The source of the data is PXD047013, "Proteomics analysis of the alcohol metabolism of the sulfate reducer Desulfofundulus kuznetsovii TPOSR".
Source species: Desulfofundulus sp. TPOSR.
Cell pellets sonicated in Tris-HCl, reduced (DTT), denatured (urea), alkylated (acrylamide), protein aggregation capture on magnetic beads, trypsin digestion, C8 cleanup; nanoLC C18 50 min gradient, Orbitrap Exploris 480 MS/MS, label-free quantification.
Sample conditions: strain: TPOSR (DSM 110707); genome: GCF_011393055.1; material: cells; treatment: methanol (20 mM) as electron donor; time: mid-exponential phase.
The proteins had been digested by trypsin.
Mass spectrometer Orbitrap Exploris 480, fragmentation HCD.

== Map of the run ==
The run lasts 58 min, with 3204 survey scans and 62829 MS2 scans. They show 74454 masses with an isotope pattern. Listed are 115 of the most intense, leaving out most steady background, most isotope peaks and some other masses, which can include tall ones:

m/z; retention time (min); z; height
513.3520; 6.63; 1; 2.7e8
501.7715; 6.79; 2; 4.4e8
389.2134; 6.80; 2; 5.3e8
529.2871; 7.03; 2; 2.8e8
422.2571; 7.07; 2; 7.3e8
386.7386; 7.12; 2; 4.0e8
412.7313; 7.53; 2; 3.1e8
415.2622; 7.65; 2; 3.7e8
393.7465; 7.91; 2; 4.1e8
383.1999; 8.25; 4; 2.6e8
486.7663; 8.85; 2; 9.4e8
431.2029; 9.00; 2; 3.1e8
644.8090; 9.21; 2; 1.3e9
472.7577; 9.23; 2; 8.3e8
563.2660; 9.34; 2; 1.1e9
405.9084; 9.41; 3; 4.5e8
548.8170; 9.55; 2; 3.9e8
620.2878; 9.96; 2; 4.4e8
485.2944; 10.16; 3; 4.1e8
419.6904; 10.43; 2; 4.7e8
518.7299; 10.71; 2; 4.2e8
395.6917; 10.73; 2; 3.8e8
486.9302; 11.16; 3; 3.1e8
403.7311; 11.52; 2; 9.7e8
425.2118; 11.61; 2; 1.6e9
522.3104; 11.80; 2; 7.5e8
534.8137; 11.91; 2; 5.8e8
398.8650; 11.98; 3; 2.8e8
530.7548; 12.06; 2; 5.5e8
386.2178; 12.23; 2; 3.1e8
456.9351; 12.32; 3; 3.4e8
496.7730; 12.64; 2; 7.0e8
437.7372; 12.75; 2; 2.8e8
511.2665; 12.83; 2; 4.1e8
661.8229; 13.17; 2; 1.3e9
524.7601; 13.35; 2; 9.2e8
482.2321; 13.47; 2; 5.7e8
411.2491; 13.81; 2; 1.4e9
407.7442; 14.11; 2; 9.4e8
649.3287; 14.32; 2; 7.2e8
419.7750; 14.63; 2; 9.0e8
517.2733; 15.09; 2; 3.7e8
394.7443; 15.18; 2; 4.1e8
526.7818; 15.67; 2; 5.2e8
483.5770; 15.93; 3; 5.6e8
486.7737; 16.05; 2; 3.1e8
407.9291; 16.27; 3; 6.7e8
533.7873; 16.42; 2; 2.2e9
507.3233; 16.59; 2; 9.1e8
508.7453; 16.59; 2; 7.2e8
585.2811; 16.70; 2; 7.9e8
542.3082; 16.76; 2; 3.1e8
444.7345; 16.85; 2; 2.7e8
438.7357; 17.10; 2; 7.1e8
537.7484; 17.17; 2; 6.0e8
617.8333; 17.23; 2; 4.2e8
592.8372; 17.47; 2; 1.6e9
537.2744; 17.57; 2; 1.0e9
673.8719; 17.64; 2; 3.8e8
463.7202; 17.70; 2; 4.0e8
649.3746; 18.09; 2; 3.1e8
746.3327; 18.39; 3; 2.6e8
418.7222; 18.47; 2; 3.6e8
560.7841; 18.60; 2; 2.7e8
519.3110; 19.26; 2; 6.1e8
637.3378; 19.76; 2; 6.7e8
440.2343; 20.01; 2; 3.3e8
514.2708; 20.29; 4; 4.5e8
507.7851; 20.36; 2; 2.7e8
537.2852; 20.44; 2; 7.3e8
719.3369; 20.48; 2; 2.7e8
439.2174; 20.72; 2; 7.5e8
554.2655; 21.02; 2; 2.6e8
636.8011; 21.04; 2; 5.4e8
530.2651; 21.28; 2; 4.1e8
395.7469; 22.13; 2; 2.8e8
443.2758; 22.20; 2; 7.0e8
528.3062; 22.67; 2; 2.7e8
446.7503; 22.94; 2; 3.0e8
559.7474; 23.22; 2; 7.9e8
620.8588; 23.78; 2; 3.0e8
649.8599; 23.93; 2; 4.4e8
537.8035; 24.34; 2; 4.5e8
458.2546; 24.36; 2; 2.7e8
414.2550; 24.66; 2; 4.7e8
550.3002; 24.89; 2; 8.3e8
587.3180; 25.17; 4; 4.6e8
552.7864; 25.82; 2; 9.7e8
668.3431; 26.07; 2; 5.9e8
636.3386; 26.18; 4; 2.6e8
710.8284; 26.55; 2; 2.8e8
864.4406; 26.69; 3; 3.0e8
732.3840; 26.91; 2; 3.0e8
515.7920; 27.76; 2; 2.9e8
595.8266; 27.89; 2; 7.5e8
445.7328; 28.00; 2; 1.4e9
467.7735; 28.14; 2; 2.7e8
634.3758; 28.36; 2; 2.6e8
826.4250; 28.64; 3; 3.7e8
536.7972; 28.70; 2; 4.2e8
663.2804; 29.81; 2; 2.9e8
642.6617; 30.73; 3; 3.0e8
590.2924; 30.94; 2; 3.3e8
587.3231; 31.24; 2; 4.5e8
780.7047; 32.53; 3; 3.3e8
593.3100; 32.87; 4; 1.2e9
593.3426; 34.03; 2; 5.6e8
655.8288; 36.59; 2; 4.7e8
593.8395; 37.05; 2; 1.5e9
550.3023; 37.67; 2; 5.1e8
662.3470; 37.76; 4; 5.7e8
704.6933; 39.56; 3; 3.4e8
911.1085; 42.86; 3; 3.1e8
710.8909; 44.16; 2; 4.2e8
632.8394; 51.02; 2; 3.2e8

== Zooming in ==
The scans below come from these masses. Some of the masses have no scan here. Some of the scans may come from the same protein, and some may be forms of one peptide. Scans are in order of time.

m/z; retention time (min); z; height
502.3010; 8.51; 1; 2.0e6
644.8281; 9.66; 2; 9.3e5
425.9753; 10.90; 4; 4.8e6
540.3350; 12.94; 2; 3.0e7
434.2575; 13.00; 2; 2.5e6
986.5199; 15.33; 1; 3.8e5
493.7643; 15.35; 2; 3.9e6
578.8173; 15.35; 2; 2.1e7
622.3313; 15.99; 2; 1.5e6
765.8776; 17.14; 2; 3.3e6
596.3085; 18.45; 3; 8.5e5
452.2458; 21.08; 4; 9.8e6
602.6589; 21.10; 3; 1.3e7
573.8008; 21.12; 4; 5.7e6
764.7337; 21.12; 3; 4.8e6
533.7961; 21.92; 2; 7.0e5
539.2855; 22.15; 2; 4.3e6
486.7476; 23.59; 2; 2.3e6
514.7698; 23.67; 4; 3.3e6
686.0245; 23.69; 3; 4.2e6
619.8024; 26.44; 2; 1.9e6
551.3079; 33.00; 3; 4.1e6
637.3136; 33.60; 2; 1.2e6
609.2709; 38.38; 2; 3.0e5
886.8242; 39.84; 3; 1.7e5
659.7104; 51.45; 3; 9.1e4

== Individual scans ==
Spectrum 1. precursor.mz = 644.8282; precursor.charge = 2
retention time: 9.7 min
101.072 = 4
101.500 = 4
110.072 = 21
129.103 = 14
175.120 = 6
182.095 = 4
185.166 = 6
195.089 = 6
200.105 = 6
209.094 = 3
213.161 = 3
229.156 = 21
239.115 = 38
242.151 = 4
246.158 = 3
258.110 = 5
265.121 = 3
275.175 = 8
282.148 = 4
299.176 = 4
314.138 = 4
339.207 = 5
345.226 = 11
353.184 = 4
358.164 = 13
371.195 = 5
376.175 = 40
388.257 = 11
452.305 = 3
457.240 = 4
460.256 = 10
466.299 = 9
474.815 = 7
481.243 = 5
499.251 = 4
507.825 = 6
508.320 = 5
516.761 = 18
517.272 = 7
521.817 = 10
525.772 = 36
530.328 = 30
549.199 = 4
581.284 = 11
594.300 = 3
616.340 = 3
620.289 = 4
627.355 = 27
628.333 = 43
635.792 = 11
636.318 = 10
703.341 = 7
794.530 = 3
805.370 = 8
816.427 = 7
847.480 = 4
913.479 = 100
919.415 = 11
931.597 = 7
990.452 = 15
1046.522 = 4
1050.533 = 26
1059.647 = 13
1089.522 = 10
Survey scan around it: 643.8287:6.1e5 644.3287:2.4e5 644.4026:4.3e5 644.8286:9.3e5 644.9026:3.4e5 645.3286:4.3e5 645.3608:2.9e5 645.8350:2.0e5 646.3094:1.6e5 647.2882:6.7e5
Possible identities:
#1 THHPIQDDIGR | very high
From: Iron-only hydrogenase maturation protein HydF (SAMN02745219_01261, A0A1M6ENH9, Desulfofundulus thermosubterraneus)
Annotated peaks:
  175.120 y1
  345.226 y3
  460.256 y4
  703.341 y6
  816.427 y7
  913.479 y8
  457.240 y8 2+
  1050.533 y9
  525.772 y9 2+
  594.300 y10 2+
  239.115 b2
  376.175 b3
  358.164 b3-H2O
  636.318 p-NH3 2+
  242.151 int IQ
  339.207 int PIQ
  101.072 Imm-Q
  110.072 Imm-H

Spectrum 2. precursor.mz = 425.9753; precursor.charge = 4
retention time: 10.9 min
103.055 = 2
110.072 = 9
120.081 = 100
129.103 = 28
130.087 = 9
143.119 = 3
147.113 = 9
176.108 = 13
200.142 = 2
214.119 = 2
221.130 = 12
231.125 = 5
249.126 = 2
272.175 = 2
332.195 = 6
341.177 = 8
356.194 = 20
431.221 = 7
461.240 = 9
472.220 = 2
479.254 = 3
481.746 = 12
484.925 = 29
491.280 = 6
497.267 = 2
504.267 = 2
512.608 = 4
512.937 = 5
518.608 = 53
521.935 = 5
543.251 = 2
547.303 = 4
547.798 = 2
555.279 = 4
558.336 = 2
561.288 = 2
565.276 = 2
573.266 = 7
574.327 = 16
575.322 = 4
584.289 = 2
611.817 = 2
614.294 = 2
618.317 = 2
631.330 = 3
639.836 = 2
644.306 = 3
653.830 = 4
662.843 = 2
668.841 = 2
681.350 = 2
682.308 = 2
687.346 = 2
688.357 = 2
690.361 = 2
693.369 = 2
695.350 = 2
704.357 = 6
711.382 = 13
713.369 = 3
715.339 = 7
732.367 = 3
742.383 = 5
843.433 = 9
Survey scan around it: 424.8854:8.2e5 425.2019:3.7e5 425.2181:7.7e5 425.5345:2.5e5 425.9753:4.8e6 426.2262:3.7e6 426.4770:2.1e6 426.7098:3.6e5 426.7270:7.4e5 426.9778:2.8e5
Possible identities:
#1 FTAREDAAKHLEGGAK | very high
From: Glyceraldehyde-3-phosphate dehydrogenase (SAMN02745219_00963, A0A1M6DLS5, Desulfofundulus thermosubterraneus)
Annotated peaks:
  147.113 y1
  332.195 y4
  461.240 y5
  231.125 y5 2+
  574.327 y6
  711.382 y7
  356.194 y7 2+
  491.280 y10 2+
  484.925 y14 3+
  518.608 y15 3+
  249.126 b2
  742.383 b14 2+
  129.103 y1-H2O
  130.087 y1-NH3
  200.142 y2-H2O
  693.369 y7-H2O
  555.279 b10-H2O 2+
  611.817 b11-H2O 2+
  221.130 a2
  472.220 int ARED
  110.072 Imm-H
  120.081 Imm-F

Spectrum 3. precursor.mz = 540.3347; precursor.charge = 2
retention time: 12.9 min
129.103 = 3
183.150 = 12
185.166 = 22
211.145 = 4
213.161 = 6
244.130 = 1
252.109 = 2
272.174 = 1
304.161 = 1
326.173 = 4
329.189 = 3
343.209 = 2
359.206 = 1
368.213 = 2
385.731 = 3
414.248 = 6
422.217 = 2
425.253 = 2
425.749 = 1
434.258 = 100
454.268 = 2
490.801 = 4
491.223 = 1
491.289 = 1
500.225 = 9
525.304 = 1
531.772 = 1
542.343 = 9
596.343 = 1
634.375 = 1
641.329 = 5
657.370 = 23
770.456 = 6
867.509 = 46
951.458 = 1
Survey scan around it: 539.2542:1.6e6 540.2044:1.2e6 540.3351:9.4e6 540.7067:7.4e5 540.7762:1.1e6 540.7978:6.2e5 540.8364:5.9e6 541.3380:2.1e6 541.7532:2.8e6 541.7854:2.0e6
Possible identities:
#1 VIPIDKAAPR | very high
From: Iron-only hydrogenase maturation protein HydF (SAMN02745219_01261, A0A1M6ENH9, Desulfofundulus thermosubterraneus)
Annotated peaks:
  272.174 y2
  343.209 y3
  414.248 y4
  542.343 y5
  657.370 y6
  329.189 y6 2+
  770.456 y7
  385.731 y7 2+
  867.509 y8
  434.258 y8 2+
  490.801 y9 2+
  213.161 b2
  425.253 y8-H2O 2+
  425.749 y8-NH3 2+
  185.166 a2
  183.150 int IP-CO
  211.145 int IP
  244.130 int DK
  326.173 int PID
  454.268 int PIDK
  525.304 int PIDKA
  596.343 int PIDKAA

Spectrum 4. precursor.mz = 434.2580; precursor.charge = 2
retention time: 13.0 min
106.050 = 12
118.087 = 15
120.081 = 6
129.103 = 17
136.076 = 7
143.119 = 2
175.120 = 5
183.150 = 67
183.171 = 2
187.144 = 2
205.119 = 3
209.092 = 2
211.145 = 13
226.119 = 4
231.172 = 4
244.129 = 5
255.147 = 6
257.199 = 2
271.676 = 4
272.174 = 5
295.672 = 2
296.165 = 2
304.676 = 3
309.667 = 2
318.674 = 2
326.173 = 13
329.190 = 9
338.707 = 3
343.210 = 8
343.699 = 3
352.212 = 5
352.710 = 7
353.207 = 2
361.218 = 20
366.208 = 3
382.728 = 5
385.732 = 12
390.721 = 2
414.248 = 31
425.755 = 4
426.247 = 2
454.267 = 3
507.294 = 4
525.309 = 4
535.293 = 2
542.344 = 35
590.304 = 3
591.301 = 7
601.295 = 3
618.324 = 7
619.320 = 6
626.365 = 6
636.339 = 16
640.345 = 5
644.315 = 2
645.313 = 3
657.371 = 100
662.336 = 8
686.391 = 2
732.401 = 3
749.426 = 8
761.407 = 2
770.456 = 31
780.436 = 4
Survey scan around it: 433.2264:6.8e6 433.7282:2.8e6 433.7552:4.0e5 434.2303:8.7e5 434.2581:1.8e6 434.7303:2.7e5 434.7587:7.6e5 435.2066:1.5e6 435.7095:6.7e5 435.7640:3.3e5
Compared with scan 3, this peptide measures about 212.15 Da lighter. The peaks in common include scan 3's y2, y3, y4, y5, y6, y6 2+, y7 and y7 2+.
Possible identities:
#1 PIDKAAPR | very high
From: Iron-only hydrogenase maturation protein HydF (SAMN02745219_01261, A0A1M6ENH9, Desulfofundulus thermosubterraneus)
Annotated peaks:
  175.120 y1
  272.174 y2
  343.210 y3
  414.248 y4
  542.344 y5
  271.676 y5 2+
  657.371 y6
  329.190 y6 2+
  770.456 y7
  385.732 y7 2+
  211.145 b2
  326.173 b3
  454.267 b4
  525.309 b5
  255.147 y2-NH3
  640.345 y6-NH3
  507.294 b5-H2O
  183.150 a2
  244.129 int DK

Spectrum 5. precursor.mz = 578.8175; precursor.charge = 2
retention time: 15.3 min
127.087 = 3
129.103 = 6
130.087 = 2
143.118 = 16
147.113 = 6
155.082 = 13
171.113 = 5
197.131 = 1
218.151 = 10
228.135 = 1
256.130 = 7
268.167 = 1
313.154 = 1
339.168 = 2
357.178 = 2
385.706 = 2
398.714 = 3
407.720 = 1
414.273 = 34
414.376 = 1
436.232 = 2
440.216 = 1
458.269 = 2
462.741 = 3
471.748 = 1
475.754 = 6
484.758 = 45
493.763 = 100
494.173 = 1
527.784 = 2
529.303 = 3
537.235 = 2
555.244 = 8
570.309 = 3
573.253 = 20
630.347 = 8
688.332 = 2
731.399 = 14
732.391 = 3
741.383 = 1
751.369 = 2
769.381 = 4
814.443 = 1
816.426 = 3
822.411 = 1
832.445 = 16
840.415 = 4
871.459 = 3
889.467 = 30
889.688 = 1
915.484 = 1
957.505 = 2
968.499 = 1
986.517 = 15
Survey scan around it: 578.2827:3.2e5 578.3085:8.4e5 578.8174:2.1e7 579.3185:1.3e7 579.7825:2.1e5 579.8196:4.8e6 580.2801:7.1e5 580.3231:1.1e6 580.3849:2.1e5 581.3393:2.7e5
Possible identities:
#1 GIPGTTTDPVAK | very high
From: Iron-only hydrogenase maturation protein HydF (SAMN02745219_01261, A0A1M6ENH9, Desulfofundulus thermosubterraneus)
Annotated peaks:
  147.113 y1
  218.151 y2
  414.273 y4
  529.303 y5
  630.347 y6
  731.399 y7
  832.445 y8
  889.467 y9
  986.517 y10
  493.763 y10 2+
  171.113 b2
  268.167 b3
  840.415 b9
  129.103 y1-H2O
  130.087 y1-NH3
  814.443 y8-H2O
  407.720 y8-H2O 2+
  871.459 y9-H2O
  436.232 y9-H2O 2+
  968.499 y10-H2O
  484.758 y10-H2O 2+
  822.411 b9-H2O
  143.118 a2
  570.309 p-NH3 2+
  127.087 int PG-CO
  155.082 int PG
  197.131 int PV
  256.130 int PGT
  357.178 int PGTT
  573.253 int PGTTTD

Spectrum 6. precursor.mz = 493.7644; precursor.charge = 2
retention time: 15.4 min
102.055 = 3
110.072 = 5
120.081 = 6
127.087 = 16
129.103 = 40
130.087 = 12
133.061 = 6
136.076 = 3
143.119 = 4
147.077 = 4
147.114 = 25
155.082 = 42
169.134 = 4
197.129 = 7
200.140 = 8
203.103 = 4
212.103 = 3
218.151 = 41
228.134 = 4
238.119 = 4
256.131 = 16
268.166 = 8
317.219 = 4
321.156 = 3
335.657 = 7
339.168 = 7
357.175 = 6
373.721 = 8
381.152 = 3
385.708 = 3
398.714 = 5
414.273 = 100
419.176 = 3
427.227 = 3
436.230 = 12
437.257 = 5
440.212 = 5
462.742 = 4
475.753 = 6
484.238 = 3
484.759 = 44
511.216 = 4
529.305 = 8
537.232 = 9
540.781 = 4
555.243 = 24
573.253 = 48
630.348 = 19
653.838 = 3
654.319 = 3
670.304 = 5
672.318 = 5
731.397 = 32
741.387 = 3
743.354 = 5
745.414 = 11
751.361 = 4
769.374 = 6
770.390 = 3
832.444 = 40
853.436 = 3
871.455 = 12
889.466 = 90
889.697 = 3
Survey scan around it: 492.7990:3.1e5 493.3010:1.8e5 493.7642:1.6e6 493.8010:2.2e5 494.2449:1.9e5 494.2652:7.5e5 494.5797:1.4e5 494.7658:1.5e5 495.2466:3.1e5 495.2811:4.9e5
Against scan 5, this peptide measures about 170.11 Da lighter. The two peak together, so the shorter may have broken off the longer in the ion source. Recurring here: that scan's y1, y2, y4, y5, y6, y7, y8 and y9. Moved by the same mass: that scan's b9 to 670.304 (b7 here).
Possible identities:
#1 PGTTTDPVAK | very high
From: Iron-only hydrogenase maturation protein HydF (SAMN02745219_01261, A0A1M6ENH9, Desulfofundulus thermosubterraneus)
Annotated peaks:
  147.114 y1
  218.151 y2
  317.219 y3
  414.273 y4
  529.305 y5
  630.348 y6
  731.397 y7
  832.444 y8
  889.466 y9
  155.082 b2
  256.131 b3
  357.175 b4
  573.253 b6
  670.304 b7
  769.374 b8
  129.103 y1-H2O
  130.087 y1-NH3
  200.140 y2-H2O
  871.455 y9-H2O
  436.230 y9-H2O 2+
  238.119 b3-H2O
  339.168 b4-H2O
  440.212 b5-H2O
  555.243 b6-H2O
  751.361 b8-H2O
  127.087 a2
  228.134 a3
  484.759 p-H2O 2+
  169.134 int PV-CO
  197.129 int PV
  203.103 int TT
  268.166 int PVA
  419.176 int TTTD

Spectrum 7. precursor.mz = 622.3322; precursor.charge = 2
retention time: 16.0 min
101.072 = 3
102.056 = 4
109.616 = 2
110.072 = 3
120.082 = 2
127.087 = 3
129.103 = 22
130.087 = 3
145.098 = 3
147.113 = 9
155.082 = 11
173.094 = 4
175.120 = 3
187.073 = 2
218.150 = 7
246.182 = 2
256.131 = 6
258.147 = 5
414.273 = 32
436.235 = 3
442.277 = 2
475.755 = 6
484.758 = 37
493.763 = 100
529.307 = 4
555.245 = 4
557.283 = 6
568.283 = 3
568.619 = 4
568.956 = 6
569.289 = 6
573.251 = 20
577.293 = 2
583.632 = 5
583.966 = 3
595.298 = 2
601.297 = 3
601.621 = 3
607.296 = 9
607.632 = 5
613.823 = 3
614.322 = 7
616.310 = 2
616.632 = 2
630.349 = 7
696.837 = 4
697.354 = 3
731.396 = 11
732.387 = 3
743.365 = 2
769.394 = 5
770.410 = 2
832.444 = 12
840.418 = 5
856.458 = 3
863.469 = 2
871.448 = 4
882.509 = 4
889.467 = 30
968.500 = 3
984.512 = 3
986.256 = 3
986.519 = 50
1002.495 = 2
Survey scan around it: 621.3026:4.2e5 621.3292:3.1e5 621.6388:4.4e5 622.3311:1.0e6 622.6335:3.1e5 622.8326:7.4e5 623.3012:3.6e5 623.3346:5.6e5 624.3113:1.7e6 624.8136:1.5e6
Relative to scan 5, this peptide measures about 87.03 Da heavier. The peaks in common include that scan's y2, y4, y6, y7, y8, y9, y10 and y10 2+. Shifted by that mass: that scan's b2 to 258.147 (b3 here).
Possible identities:
#1 SGIPGTTTDPVAK | very high
From: Iron-only hydrogenase maturation protein HydF (SAMN02745219_01261, A0A1M6ENH9, Desulfofundulus thermosubterraneus)
Annotated peaks:
  147.113 y1
  218.150 y2
  414.273 y4
  630.349 y6
  731.396 y7
  832.444 y8
  889.467 y9
  986.519 y10
  493.763 y10 2+
  258.147 b3
  614.322 b7
  129.103 y1-H2O
  130.087 y1-NH3
  871.448 y9-H2O
  436.235 y9-H2O 2+
  968.500 y10-H2O
  484.758 y10-H2O 2+
  697.354 b8-H2O
  613.823 p-NH3 2+
  127.087 int PG-CO
  155.082 int PG
  256.131 int PGT
  573.251 int PGTTTD

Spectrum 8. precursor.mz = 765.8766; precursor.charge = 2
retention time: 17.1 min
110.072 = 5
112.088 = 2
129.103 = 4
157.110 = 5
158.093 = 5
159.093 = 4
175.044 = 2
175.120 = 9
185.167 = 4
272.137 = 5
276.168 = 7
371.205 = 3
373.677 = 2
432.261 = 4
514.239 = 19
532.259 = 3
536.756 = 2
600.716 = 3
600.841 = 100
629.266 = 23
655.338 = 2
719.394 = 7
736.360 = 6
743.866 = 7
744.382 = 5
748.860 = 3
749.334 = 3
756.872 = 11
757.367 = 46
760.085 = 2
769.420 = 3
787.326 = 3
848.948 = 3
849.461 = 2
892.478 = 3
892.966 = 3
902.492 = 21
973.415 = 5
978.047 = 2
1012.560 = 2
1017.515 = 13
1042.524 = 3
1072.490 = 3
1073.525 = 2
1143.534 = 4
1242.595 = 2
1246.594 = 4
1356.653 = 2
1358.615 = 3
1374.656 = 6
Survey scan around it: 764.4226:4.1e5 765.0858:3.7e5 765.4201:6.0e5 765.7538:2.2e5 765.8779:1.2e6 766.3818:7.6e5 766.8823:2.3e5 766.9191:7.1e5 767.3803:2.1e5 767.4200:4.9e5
Possible identities:
#1 RQNDDGTWVAVGGR | very high
From: S8 family serine peptidase (GFC01_17090, A0A6N7IVK6, Desulfofundulus thermobenzoicus)
Annotated peaks:
  175.120 y1
  902.492 y9
  1017.515 y10
  1246.594 y12
  1374.656 y13
  514.239 b4
  629.266 b5
  787.326 b7
  973.415 b8
  1072.490 b9
  536.756 b9 2+
  1143.534 b10
  1242.595 b11
  1356.653 b13
  157.110 y1-H2O
  158.093 y1-NH3
  272.137 y3-NH3
  371.205 y4-NH3
  756.872 p-H2O 2+
  757.367 p-NH3 2+
  112.088 Imm-R-NH3
  159.093 Imm-W

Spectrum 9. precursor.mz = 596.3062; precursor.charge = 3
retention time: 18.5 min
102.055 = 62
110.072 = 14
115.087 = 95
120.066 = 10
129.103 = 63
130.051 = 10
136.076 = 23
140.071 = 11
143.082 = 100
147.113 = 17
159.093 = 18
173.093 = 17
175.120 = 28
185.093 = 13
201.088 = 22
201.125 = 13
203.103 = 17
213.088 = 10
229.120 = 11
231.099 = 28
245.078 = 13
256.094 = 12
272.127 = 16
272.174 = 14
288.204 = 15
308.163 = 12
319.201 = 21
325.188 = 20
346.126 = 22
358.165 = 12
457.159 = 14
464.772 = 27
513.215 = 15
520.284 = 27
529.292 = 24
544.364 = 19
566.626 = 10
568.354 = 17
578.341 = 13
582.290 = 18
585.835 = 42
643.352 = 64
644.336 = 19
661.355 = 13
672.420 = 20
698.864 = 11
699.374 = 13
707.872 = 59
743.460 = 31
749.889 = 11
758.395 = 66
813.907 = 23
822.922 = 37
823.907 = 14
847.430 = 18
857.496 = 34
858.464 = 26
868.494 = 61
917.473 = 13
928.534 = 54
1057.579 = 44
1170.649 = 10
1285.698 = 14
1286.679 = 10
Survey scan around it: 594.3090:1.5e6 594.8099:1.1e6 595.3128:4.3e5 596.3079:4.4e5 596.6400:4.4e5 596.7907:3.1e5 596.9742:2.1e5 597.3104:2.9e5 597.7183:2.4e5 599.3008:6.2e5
Possible identities:
#1 AAETEDLEANAQQKLR | very high
From: Coenzyme A biosynthesis bifunctional protein CoaBC (coaBC, A0A1M6BQP6, Desulfofundulus thermosubterraneus)
Annotated peaks:
  175.120 y1
  288.204 y2
  544.364 y4
  672.420 y5
  743.460 y6
  857.496 y7
  928.534 y8
  464.772 y8 2+
  1057.579 y9
  529.292 y9 2+
  1170.649 y10
  585.835 y10 2+
  1285.698 y11
  643.352 y11 2+
  707.872 y12 2+
  758.395 y13 2+
  822.922 y14 2+
  143.082 b2
  272.127 b3
  520.284 y9-H2O 2+
  698.864 y12-H2O 2+
  749.889 y13-NH3 2+
  813.907 y14-H2O 2+
  115.087 a2
  173.093 int AE-CO
  201.088 int AE
  201.125 int DL-CO
  203.103 int ET-CO
  213.088 int ET-H2O
  229.120 int DL
  231.099 int ET
  245.078 int ED
  346.126 int TED
  358.165 int EDL
  102.055 Imm-E

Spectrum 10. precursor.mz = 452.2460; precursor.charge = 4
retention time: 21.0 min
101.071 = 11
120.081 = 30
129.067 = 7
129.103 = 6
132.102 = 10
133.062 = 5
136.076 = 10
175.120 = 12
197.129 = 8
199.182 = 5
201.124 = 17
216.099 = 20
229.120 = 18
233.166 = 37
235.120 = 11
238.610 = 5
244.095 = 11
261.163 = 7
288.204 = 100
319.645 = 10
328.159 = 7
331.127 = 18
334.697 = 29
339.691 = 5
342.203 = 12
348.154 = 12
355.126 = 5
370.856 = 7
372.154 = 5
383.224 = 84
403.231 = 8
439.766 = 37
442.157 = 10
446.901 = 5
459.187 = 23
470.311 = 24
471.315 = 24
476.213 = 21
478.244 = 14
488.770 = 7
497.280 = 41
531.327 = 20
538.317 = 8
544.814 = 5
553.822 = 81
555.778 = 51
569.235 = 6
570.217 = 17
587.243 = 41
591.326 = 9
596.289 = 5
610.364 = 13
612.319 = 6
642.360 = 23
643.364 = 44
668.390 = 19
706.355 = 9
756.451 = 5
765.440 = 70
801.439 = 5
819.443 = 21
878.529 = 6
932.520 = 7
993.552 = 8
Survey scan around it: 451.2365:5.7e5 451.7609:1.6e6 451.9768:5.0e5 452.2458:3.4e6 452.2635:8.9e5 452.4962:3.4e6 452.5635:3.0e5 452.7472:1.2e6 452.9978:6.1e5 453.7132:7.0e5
Possible identities:
#1 TNDQQILDLPHKDLR | very high
From: Glyceraldehyde-3-phosphate dehydrogenase (SAMN02745219_00963, A0A1M6DLS5, Desulfofundulus thermosubterraneus)
Annotated peaks:
  175.120 y1
  288.204 y2
  403.231 y3
  531.327 y4
  668.390 y5
  334.697 y5 2+
  765.440 y6
  383.224 y6 2+
  878.529 y7
  439.766 y7 2+
  993.552 y8
  497.280 y8 2+
  553.822 y9 2+
  610.364 y10 2+
  216.099 b2
  331.127 b3
  459.187 b4
  587.243 b5
  488.770 y8-NH3 2+
  544.814 y9-H2O 2+
  442.157 b4-NH3
  569.235 b5-H2O
  570.217 b5-NH3
  201.124 int LD-CO
  229.120 int LD
  235.120 int PH
  244.095 int DQ
  342.203 int ILD
  372.154 int DQQ
  478.244 int PHKD
  591.326 int PHKDL
  101.071 Imm-Q

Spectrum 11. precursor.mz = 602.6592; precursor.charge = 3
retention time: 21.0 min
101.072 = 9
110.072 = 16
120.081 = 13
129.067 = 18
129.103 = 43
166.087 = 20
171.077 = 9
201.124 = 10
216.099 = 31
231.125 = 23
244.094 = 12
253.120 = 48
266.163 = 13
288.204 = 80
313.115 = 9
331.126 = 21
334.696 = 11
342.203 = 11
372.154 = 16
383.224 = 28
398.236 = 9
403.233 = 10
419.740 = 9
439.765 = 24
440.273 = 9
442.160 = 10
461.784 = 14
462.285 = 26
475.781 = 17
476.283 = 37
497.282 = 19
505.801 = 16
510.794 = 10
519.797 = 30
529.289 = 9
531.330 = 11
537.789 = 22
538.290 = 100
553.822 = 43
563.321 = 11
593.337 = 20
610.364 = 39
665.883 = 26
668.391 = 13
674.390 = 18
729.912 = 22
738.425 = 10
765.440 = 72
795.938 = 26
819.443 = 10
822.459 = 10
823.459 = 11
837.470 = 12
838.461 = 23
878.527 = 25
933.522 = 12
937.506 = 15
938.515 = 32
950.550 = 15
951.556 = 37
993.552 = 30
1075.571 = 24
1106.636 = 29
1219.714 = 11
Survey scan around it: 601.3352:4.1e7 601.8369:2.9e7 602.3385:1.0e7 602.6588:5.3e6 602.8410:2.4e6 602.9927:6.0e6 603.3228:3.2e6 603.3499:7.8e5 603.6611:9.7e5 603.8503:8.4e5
The same neutral mass as scan 10, at another charge and at about the same time. The peaks in common include scan 10's y6, y6 2+, y7, y7 2+, y8, y8 2+, y9 2+ and y10 2+.
Possible identities:
#1 TNDQQILDLPHKDLR | very high
From: Glyceraldehyde-3-phosphate dehydrogenase (SAMN02745219_00963, A0A1M6DLS5, Desulfofundulus thermosubterraneus)
Annotated peaks:
  288.204 y2
  403.233 y3
  531.330 y4
  668.391 y5
  334.696 y5 2+
  765.440 y6
  383.224 y6 2+
  878.527 y7
  439.765 y7 2+
  993.552 y8
  497.282 y8 2+
  1106.636 y9
  553.822 y9 2+
  1219.714 y10
  610.364 y10 2+
  674.390 y11 2+
  738.425 y12 2+
  795.938 y13 2+
  216.099 b2
  331.126 b3
  665.883 y11-NH3 2+
  729.912 y12-NH3 2+
  313.115 b3-H2O
  442.160 b4-NH3
  244.094 int DQ
  266.163 int HK
  342.203 int ILD
  372.154 int DQQ
  101.072 Imm-Q
  110.072 Imm-H

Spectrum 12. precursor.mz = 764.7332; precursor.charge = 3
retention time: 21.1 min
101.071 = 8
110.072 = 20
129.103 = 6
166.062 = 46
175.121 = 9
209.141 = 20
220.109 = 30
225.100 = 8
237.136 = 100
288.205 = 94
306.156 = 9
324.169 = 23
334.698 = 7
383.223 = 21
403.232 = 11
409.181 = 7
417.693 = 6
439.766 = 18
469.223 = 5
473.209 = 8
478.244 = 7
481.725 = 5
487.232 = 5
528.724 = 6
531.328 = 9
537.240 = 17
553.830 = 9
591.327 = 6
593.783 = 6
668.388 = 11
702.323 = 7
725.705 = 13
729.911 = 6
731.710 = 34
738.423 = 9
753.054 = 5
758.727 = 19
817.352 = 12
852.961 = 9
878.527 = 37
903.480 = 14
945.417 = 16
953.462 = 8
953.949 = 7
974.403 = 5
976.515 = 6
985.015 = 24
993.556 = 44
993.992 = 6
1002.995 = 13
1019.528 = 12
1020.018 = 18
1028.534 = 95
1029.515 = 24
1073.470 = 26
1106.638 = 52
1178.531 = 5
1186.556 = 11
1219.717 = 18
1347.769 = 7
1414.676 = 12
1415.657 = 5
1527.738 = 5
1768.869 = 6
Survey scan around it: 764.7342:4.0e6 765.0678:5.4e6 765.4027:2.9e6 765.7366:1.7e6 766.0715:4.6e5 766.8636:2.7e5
Against scan 11, this peptide measures about 486.22 Da heavier. The two peak together, so the shorter may have broken off the longer in the ion source. Recurring here: scan 11's y6 2+, y7, y7 2+, y8, y9, y9 2+, y10 and y12 2+. Moved by the same mass: that scan's b2 to 702.323 (b6 here), b3 to 817.352 (b7 here).
Possible identities:
#1 VHSYTNDQQILDLPHKDLR | very high
From: Glyceraldehyde-3-phosphate dehydrogenase (SAMN02745219_00963, A0A1M6DLS5, Desulfofundulus thermosubterraneus)
Annotated peaks:
  175.121 y1
  288.205 y2
  403.232 y3
  531.328 y4
  668.388 y5
  334.698 y5 2+
  383.223 y6 2+
  878.527 y7
  439.766 y7 2+
  993.556 y8
  1106.638 y9
  553.830 y9 2+
  1219.717 y10
  1347.769 y11
  738.423 y12 2+
  852.961 y14 2+
  903.480 y15 2+
  985.015 y16 2+
  1028.534 y17 2+
  731.710 y18 3+
  237.136 b2
  324.169 b3
  487.232 b4
  702.323 b6
  817.352 b7
  409.181 b7 2+
  945.417 b8
  473.209 b8 2+
  1073.470 b9
  537.240 b9 2+
  1186.556 b10
  593.783 b10 2+
  1414.676 b12
  1527.738 b13
  1002.995 b17 2+
  729.911 y12-NH3 2+
  1019.528 y17-H2O 2+
  1020.018 y17-NH3 2+
  306.156 b3-H2O
  469.223 b4-H2O
  528.724 b9-NH3 2+
  993.992 b17-H2O 2+
  209.141 a2
  758.727 p-H2O 3+
  225.100 int HS
  478.244 int PHKD
  591.327 int PHKDL
  101.071 Imm-Q
  110.072 Imm-H

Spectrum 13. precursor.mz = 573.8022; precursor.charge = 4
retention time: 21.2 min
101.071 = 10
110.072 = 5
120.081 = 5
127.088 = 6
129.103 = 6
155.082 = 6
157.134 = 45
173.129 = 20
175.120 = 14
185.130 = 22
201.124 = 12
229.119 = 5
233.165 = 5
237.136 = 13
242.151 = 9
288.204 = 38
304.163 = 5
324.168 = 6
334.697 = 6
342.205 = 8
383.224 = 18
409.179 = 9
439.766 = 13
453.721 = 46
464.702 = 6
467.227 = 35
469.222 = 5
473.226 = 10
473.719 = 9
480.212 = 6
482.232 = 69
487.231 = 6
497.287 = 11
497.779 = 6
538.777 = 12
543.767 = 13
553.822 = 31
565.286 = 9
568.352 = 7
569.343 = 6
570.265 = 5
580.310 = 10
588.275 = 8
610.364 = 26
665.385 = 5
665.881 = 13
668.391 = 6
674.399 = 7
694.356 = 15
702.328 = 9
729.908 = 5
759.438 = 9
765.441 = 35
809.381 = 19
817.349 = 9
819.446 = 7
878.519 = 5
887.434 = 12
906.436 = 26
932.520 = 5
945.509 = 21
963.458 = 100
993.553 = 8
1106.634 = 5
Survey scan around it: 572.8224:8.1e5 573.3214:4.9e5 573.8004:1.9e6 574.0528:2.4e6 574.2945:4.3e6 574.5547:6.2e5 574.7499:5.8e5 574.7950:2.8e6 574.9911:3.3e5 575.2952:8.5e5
The same neutral mass as scan 12, at another charge and at about the same time. The peaks in common include scan 12's y5, y5 2+, y6 2+, y7, y7 2+, y8, y9 and y9 2+.
Possible identities:
#1 VHSYTNDQQILDLPHKDLR | very high
From: Glyceraldehyde-3-phosphate dehydrogenase (SAMN02745219_00963, A0A1M6DLS5, Desulfofundulus thermosubterraneus)
Annotated peaks:
  175.120 y1
  288.204 y2
  668.391 y5
  334.697 y5 2+
  765.441 y6
  383.224 y6 2+
  878.519 y7
  439.766 y7 2+
  993.553 y8
  1106.634 y9
  553.822 y9 2+
  610.364 y10 2+
  674.399 y11 2+
  237.136 b2
  324.168 b3
  487.231 b4
  588.275 b5
  702.328 b6
  817.349 b7
  409.179 b7 2+
  665.385 y11-H2O 2+
  665.881 y11-NH3 2+
  729.908 y12-NH3 2+
  469.222 b4-H2O
  570.265 b5-H2O
  342.205 int ILD
  101.071 Imm-Q
  110.072 Imm-H

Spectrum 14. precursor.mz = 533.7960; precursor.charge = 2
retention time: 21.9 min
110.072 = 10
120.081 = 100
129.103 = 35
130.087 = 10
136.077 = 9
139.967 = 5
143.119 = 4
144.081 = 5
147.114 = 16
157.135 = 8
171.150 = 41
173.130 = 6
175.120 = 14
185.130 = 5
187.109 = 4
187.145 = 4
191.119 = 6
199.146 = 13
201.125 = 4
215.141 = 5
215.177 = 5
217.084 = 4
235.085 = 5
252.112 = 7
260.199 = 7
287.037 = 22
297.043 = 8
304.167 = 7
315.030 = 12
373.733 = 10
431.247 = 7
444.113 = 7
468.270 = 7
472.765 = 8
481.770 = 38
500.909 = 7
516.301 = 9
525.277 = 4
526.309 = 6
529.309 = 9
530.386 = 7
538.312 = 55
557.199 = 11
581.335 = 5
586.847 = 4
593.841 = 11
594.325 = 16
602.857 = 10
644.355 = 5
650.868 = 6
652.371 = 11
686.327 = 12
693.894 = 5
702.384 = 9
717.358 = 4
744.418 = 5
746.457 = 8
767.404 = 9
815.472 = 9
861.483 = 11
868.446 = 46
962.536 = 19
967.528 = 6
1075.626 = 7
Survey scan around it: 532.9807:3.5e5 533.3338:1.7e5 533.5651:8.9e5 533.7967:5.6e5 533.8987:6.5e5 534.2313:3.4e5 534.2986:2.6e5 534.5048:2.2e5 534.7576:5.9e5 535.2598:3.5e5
Possible identities:
#1 VVTDASAYLK | very high
From: Iron-only hydrogenase maturation protein HydF (SAMN02745219_01261, A0A1M6ENH9, Desulfofundulus thermosubterraneus)
Annotated peaks:
  147.114 y1
  260.199 y2
  581.335 y5
  652.371 y6
  767.404 y7
  868.446 y8
  967.528 y9
  199.146 b2
  129.103 y1-H2O
  130.087 y1-NH3
  171.150 a2
  136.077 Imm-Y

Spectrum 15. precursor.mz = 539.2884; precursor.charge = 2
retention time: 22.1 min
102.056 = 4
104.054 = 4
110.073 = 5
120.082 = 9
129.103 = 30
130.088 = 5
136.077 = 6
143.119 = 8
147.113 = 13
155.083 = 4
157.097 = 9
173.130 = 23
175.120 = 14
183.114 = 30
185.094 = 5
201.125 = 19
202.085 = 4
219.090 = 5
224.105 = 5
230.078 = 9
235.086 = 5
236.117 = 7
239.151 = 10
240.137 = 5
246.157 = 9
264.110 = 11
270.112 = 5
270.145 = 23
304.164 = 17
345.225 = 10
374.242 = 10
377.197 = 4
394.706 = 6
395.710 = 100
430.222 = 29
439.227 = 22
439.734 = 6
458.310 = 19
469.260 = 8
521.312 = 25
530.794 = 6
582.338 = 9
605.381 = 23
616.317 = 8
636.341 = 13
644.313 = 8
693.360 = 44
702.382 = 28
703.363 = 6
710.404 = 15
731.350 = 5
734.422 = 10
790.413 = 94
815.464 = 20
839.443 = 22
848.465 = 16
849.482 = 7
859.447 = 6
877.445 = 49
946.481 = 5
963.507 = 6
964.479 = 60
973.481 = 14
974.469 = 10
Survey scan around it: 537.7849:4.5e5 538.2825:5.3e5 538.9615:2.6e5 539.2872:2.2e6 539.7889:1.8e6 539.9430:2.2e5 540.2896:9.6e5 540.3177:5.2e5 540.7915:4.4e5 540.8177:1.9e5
Possible identities:
#1 ISSPGDFGGLK | high
From: Coenzyme A biosynthesis bifunctional protein CoaBC (coaBC, A0A1M6BQP6, Desulfofundulus thermosubterraneus)
Annotated peaks:
  147.113 y1
  374.242 y4
  521.312 y5
  636.341 y6
  693.360 y7
  790.413 y8
  395.710 y8 2+
  877.445 y9
  439.227 y9 2+
  964.479 y10
  201.125 b2
  129.103 y1-H2O
  130.088 y1-NH3
  430.222 y9-H2O 2+
  183.114 b2-H2O
  270.145 b3-H2O
  173.130 a2
  155.083 int PG
  157.097 int SP-CO
  185.094 int SP
  270.112 int PGD
  120.082 Imm-F

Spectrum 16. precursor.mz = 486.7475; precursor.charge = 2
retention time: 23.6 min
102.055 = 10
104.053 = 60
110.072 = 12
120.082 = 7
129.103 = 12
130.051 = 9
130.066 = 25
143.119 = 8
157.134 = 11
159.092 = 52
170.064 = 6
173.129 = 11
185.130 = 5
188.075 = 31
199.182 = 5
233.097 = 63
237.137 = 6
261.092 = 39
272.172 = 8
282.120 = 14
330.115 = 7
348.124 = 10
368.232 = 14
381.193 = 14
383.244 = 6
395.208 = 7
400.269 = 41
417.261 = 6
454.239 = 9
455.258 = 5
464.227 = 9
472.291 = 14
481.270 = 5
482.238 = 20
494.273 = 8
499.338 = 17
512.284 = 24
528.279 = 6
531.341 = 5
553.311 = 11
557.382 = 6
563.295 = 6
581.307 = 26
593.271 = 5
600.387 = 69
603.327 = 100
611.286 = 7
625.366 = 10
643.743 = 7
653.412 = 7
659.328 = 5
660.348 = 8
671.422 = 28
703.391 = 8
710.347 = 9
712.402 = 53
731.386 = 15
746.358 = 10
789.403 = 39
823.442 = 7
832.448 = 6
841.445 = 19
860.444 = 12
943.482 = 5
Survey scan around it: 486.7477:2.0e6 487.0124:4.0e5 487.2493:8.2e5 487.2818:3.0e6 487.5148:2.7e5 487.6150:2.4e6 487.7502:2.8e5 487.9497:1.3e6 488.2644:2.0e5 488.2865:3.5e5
Possible identities:
#1 MESLGSHVL | very high
From: Regulatory protein, gntR family (SAMN02745219_02865, A0A1M6KF79, Desulfofundulus thermosubterraneus)
Annotated peaks:
  368.232 y3
  512.284 y5
  625.366 y6
  712.402 y7
  841.445 y8
  261.092 b2
  348.124 b3
  494.273 y5-H2O
  330.115 b3-H2O
  233.097 a2
  282.120 int GSH
  381.193 int GSHV
  395.208 int LGSH
  102.055 Imm-E
  104.053 Imm-M
  110.072 Imm-H

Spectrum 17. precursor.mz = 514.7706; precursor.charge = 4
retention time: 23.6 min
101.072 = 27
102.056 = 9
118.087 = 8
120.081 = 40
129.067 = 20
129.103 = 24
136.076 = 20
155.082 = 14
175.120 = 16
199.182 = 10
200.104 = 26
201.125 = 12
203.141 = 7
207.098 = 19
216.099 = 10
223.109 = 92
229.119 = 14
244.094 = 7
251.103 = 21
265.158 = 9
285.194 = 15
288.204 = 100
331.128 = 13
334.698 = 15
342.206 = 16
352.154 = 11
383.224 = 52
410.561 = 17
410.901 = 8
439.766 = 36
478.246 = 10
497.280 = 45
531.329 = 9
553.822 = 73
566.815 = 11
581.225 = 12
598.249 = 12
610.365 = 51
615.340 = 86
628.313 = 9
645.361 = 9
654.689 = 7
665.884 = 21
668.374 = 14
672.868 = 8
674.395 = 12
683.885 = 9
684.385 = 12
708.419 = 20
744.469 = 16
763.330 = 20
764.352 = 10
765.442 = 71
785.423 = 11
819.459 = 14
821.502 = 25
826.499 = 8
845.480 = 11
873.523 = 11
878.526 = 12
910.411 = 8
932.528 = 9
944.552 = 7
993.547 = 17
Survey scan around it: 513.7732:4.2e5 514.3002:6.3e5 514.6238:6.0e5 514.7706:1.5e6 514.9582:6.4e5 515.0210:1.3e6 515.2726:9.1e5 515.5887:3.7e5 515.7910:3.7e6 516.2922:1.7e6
Against scan 12, this peptide measures about 236.12 Da lighter. Shared peaks include that scan's y2, y4, y5 2+, y6 2+, y7, y7 2+, y8 and y9 2+. Shifted by that mass: scan 12's b4 to 251.103 (b2 here), b7 to 581.225 (b5 here).
Possible identities:
#1 SYTNDQQILDLPHKDLR | very high
From: Glyceraldehyde-3-phosphate dehydrogenase (SAMN02745219_00963, A0A1M6DLS5, Desulfofundulus thermosubterraneus)
Annotated peaks:
  175.120 y1
  288.204 y2
  531.329 y4
  334.698 y5 2+
  765.442 y6
  383.224 y6 2+
  878.526 y7
  439.766 y7 2+
  993.547 y8
  497.280 y8 2+
  553.822 y9 2+
  610.365 y10 2+
  674.395 y11 2+
  251.103 b2
  352.154 b3
  581.225 b5
  665.884 y11-NH3 2+
  223.109 a2
  201.125 int LD-CO
  216.099 int TN
  229.119 int LD
  244.094 int DQ
  331.128 int TND
  342.206 int ILD
  478.246 int PHKD
  101.072 Imm-Q
  136.076 Imm-Y

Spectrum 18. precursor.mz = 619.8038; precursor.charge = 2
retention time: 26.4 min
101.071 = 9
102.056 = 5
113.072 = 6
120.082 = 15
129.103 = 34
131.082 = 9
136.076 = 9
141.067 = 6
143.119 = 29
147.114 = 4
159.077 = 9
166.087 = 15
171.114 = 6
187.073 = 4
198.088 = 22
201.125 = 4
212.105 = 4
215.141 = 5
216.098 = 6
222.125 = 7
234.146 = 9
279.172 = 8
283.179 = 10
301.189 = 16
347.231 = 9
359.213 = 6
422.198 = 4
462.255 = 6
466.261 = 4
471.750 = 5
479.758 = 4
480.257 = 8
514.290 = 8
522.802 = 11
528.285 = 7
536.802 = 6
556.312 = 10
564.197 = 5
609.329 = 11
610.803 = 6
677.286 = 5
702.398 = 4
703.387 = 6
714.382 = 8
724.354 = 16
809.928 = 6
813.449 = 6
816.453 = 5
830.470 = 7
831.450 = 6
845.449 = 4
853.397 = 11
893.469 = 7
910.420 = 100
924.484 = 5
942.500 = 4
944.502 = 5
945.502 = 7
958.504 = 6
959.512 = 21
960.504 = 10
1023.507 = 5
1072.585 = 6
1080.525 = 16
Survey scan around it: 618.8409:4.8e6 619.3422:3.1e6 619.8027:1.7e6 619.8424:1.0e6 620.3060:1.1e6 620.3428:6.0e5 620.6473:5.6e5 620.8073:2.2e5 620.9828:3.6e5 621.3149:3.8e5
Possible identities:
#1 GTGIGEDFDISK | low
#2 GTGIGEDFDLSK | low
These differ only by I and L, which have the same mass.
From: DNA gyrase subunit B (gyrB, A0A1M6D121, Desulfofundulus thermosubterraneus)
Annotated peaks for the first candidate:
  147.114 y1
  234.146 y2
  347.231 y3
  462.255 y4
  609.329 y5
  724.354 y6
  853.397 y7
  910.420 y8
  1023.507 y9
  1080.525 y10
  159.077 b2
  216.098 b3
  129.103 y1-H2O
  141.067 b2-H2O
  198.088 b3-H2O
  131.082 a2
  143.119 int GI-CO
  171.114 int GI
  187.073 int GE
  201.125 int IS
  102.056 Imm-E
  120.082 Imm-F

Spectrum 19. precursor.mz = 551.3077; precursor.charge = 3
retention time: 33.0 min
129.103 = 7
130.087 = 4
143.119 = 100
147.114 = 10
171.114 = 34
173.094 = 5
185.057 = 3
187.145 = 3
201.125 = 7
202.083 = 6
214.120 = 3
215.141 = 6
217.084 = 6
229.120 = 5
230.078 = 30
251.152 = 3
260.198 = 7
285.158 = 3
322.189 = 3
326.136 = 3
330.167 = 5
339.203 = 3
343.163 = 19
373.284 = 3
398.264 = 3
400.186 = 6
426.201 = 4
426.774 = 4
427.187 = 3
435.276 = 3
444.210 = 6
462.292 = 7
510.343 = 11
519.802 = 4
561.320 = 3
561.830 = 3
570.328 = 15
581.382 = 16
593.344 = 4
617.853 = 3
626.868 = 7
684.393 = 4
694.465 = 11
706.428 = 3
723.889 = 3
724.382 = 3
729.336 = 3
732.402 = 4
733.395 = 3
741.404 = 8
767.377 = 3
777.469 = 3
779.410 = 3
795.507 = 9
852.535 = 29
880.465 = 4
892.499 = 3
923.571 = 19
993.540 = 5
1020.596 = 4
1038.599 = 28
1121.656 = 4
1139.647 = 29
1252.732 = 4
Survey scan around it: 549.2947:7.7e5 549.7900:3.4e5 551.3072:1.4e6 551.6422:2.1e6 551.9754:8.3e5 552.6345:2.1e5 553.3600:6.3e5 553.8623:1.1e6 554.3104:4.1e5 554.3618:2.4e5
Possible identities:
#1 AVNDLTDAGTLAHLLK | very high
From: Glyceraldehyde-3-phosphate dehydrogenase (SAMN02745219_00963, A0A1M6DLS5, Desulfofundulus thermosubterraneus)
Annotated peaks:
  147.114 y1
  260.198 y2
  373.284 y3
  187.145 y3 2+
  510.343 y4
  581.382 y5
  694.465 y6
  795.507 y7
  398.264 y7 2+
  852.535 y8
  426.774 y8 2+
  923.571 y9
  462.292 y9 2+
  1038.599 y10
  519.802 y10 2+
  1139.647 y11
  570.328 y11 2+
  1252.732 y12
  626.868 y12 2+
  684.393 y13 2+
  741.404 y14 2+
  171.114 b2
  285.158 b3
  400.186 b4
  729.336 b7
  129.103 y1-H2O
  130.087 y1-NH3
  1020.596 y10-H2O
  1121.656 y11-H2O
  561.320 y11-H2O 2+
  732.402 y14-H2O 2+
  143.119 a2
  201.125 int DL-CO
  202.083 int ND-CO
  214.120 int VN
  215.141 int LT
  217.084 int TD
  229.120 int DL
  230.078 int ND
  251.152 int HL
  322.189 int LAH
  330.167 int DLT
  343.163 int NDL
  435.276 int LAHL
  444.210 int NDLT

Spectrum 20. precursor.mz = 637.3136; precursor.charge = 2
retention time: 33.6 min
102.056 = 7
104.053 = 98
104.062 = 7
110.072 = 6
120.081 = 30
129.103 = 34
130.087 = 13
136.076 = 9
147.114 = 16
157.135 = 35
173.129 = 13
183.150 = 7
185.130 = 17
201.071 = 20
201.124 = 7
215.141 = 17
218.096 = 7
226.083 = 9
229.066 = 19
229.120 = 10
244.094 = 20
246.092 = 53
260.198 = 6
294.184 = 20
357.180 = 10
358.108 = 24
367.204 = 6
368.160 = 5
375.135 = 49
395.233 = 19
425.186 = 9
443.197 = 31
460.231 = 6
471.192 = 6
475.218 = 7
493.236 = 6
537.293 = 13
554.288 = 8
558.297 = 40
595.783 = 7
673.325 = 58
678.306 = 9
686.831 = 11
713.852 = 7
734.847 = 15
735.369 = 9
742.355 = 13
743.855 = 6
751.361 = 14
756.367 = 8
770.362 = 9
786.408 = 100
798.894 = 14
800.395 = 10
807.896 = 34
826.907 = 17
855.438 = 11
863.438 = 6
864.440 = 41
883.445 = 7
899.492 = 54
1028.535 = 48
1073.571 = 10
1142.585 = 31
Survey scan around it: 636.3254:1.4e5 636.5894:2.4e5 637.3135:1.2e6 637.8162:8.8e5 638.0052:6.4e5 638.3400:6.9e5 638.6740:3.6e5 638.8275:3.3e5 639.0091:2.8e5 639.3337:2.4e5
Possible identities:
#1 MNELLDYTFK | very high
From: Regulatory protein, gntR family (SAMN02745219_02865, A0A1M6KF79, Desulfofundulus thermosubterraneus)
Annotated peaks:
  147.114 y1
  294.184 y2
  395.233 y3
  558.297 y4
  673.325 y5
  786.408 y6
  899.492 y7
  1028.535 y8
  1142.585 y9
  246.092 b2
  375.135 b3
  129.103 y1-H2O
  130.087 y1-NH3
  229.066 b2-NH3
  358.108 b3-NH3
  471.192 b4-NH3
  218.096 a2
  201.124 int LD-CO
  226.083 int NE-H2O
  229.120 int LD
  244.094 int NE
  357.180 int NEL
  493.236 int LDYT
  102.056 Imm-E
  104.053 Imm-M
  120.081 Imm-F
  136.076 Imm-Y

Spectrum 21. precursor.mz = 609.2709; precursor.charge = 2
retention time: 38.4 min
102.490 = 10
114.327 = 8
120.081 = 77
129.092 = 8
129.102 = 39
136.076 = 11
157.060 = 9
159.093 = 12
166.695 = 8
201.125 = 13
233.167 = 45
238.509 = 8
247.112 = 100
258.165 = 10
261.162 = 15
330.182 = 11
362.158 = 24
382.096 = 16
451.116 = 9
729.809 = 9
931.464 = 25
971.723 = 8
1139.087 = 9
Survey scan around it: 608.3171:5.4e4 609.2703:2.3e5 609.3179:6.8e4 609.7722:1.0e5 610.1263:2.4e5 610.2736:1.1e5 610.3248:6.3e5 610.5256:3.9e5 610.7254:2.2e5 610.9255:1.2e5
Possible identities: not identified

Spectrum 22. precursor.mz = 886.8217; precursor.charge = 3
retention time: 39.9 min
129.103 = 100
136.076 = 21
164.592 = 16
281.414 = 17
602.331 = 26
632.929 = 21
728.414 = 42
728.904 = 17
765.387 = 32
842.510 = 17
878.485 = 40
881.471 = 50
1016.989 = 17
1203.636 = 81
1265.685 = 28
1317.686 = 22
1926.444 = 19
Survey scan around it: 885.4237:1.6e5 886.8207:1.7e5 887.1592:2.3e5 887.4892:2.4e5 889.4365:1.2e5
Possible identities: no reliable match

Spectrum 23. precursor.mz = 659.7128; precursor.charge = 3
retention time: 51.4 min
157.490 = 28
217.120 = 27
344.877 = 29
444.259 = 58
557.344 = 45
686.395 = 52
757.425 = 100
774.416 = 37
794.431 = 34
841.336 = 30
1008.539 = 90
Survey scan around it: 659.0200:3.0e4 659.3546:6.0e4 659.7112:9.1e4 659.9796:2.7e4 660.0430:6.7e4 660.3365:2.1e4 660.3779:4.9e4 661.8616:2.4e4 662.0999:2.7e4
Possible identities:
#1 VPTPNVSVVDLVAELARPT | high
From: Glyceraldehyde-3-phosphate dehydrogenase (SAMN02745219_00963, A0A1M6DLS5, Desulfofundulus thermosubterraneus)
Annotated peaks:
  217.120 y2
  444.259 y4
  557.344 y5
  686.395 y6
  757.425 y7
  1008.539 b10

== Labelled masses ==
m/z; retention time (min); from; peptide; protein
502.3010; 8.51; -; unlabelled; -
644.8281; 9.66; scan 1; THHPIQDDIGR; Iron-only hydrogenase maturation protein HydF (A0A1M6ENH9)
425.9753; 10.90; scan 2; FTAREDAAKHLEGGAK; Glyceraldehyde-3-phosphate dehydrogenase (A0A1M6DLS5)
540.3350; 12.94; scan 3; VIPIDKAAPR; Iron-only hydrogenase maturation protein HydF (A0A1M6ENH9)
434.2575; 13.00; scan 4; PIDKAAPR; Iron-only hydrogenase maturation protein HydF (A0A1M6ENH9)
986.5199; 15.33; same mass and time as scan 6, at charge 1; PGTTTDPVAK; Iron-only hydrogenase maturation protein HydF (A0A1M6ENH9)
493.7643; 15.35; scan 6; PGTTTDPVAK; Iron-only hydrogenase maturation protein HydF (A0A1M6ENH9)
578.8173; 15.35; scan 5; GIPGTTTDPVAK; Iron-only hydrogenase maturation protein HydF (A0A1M6ENH9)
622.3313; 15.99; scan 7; SGIPGTTTDPVAK; Iron-only hydrogenase maturation protein HydF (A0A1M6ENH9)
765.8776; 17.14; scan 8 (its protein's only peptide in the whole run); RQNDDGTWVAVGGR; S8 family serine peptidase (A0A6N7IVK6) (rests on one peptide)
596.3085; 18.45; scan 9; AAETEDLEANAQQKLR; coaBC
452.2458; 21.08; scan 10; TNDQQILDLPHKDLR; Glyceraldehyde-3-phosphate dehydrogenase (A0A1M6DLS5)
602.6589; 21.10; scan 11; TNDQQILDLPHKDLR; Glyceraldehyde-3-phosphate dehydrogenase (A0A1M6DLS5)
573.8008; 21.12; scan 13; VHSYTNDQQILDLPHKDLR; Glyceraldehyde-3-phosphate dehydrogenase (A0A1M6DLS5)
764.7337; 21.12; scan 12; VHSYTNDQQILDLPHKDLR; Glyceraldehyde-3-phosphate dehydrogenase (A0A1M6DLS5)
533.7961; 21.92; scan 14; VVTDASAYLK; Iron-only hydrogenase maturation protein HydF (A0A1M6ENH9)
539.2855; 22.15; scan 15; ISSPGDFGGLK; coaBC
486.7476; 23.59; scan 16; MESLGSHVL; Regulatory protein, gntR family (A0A1M6KF79)
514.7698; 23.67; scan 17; SYTNDQQILDLPHKDLR; Glyceraldehyde-3-phosphate dehydrogenase (A0A1M6DLS5)
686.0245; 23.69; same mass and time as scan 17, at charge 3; SYTNDQQILDLPHKDLR; Glyceraldehyde-3-phosphate dehydrogenase (A0A1M6DLS5)
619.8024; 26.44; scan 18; GTGIGEDFDISK (I or L uncertain); gyrB
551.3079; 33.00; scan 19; AVNDLTDAGTLAHLLK; Glyceraldehyde-3-phosphate dehydrogenase (A0A1M6DLS5)
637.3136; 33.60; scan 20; MNELLDYTFK; Regulatory protein, gntR family (A0A1M6KF79)
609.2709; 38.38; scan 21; unlabelled; -
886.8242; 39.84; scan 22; unlabelled; -
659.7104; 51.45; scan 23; VPTPNVSVVDLVAELARPT; Glyceraldehyde-3-phosphate dehydrogenase (A0A1M6DLS5)

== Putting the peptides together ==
- Scans 1, 3, 4, 5, 6, 7 and 14: 7 peptides of Iron-only hydrogenase maturation protein HydF (SAMN02745219_01261, A0A1M6ENH9, Desulfofundulus thermosubterraneus). These scans cover residues 40-52, 193-202, 245-254 and 305-315 of its 426 residues.
- Scans 2, 10, 11, 12, 13, 17, 19 and 23: 6 peptides of Glyceraldehyde-3-phosphate dehydrogenase (SAMN02745219_00963, A0A1M6DLS5, Desulfofundulus thermosubterraneus). These scans cover residues 31-46, 100-115, 178-196 and 234-252 of its 335 residues.
- Scans 9 and 15: 2 peptides of Coenzyme A biosynthesis bifunctional protein CoaBC (coaBC, A0A1M6BQP6, Desulfofundulus thermosubterraneus). These scans cover residues 179-189 and 324-339 of its 402 residues.
- Scans 16 and 20: 2 peptides of Regulatory protein, gntR family (SAMN02745219_02865, A0A1M6KF79, Desulfofundulus thermosubterraneus). These scans cover residues 1-9 and 118-127 of its 212 residues.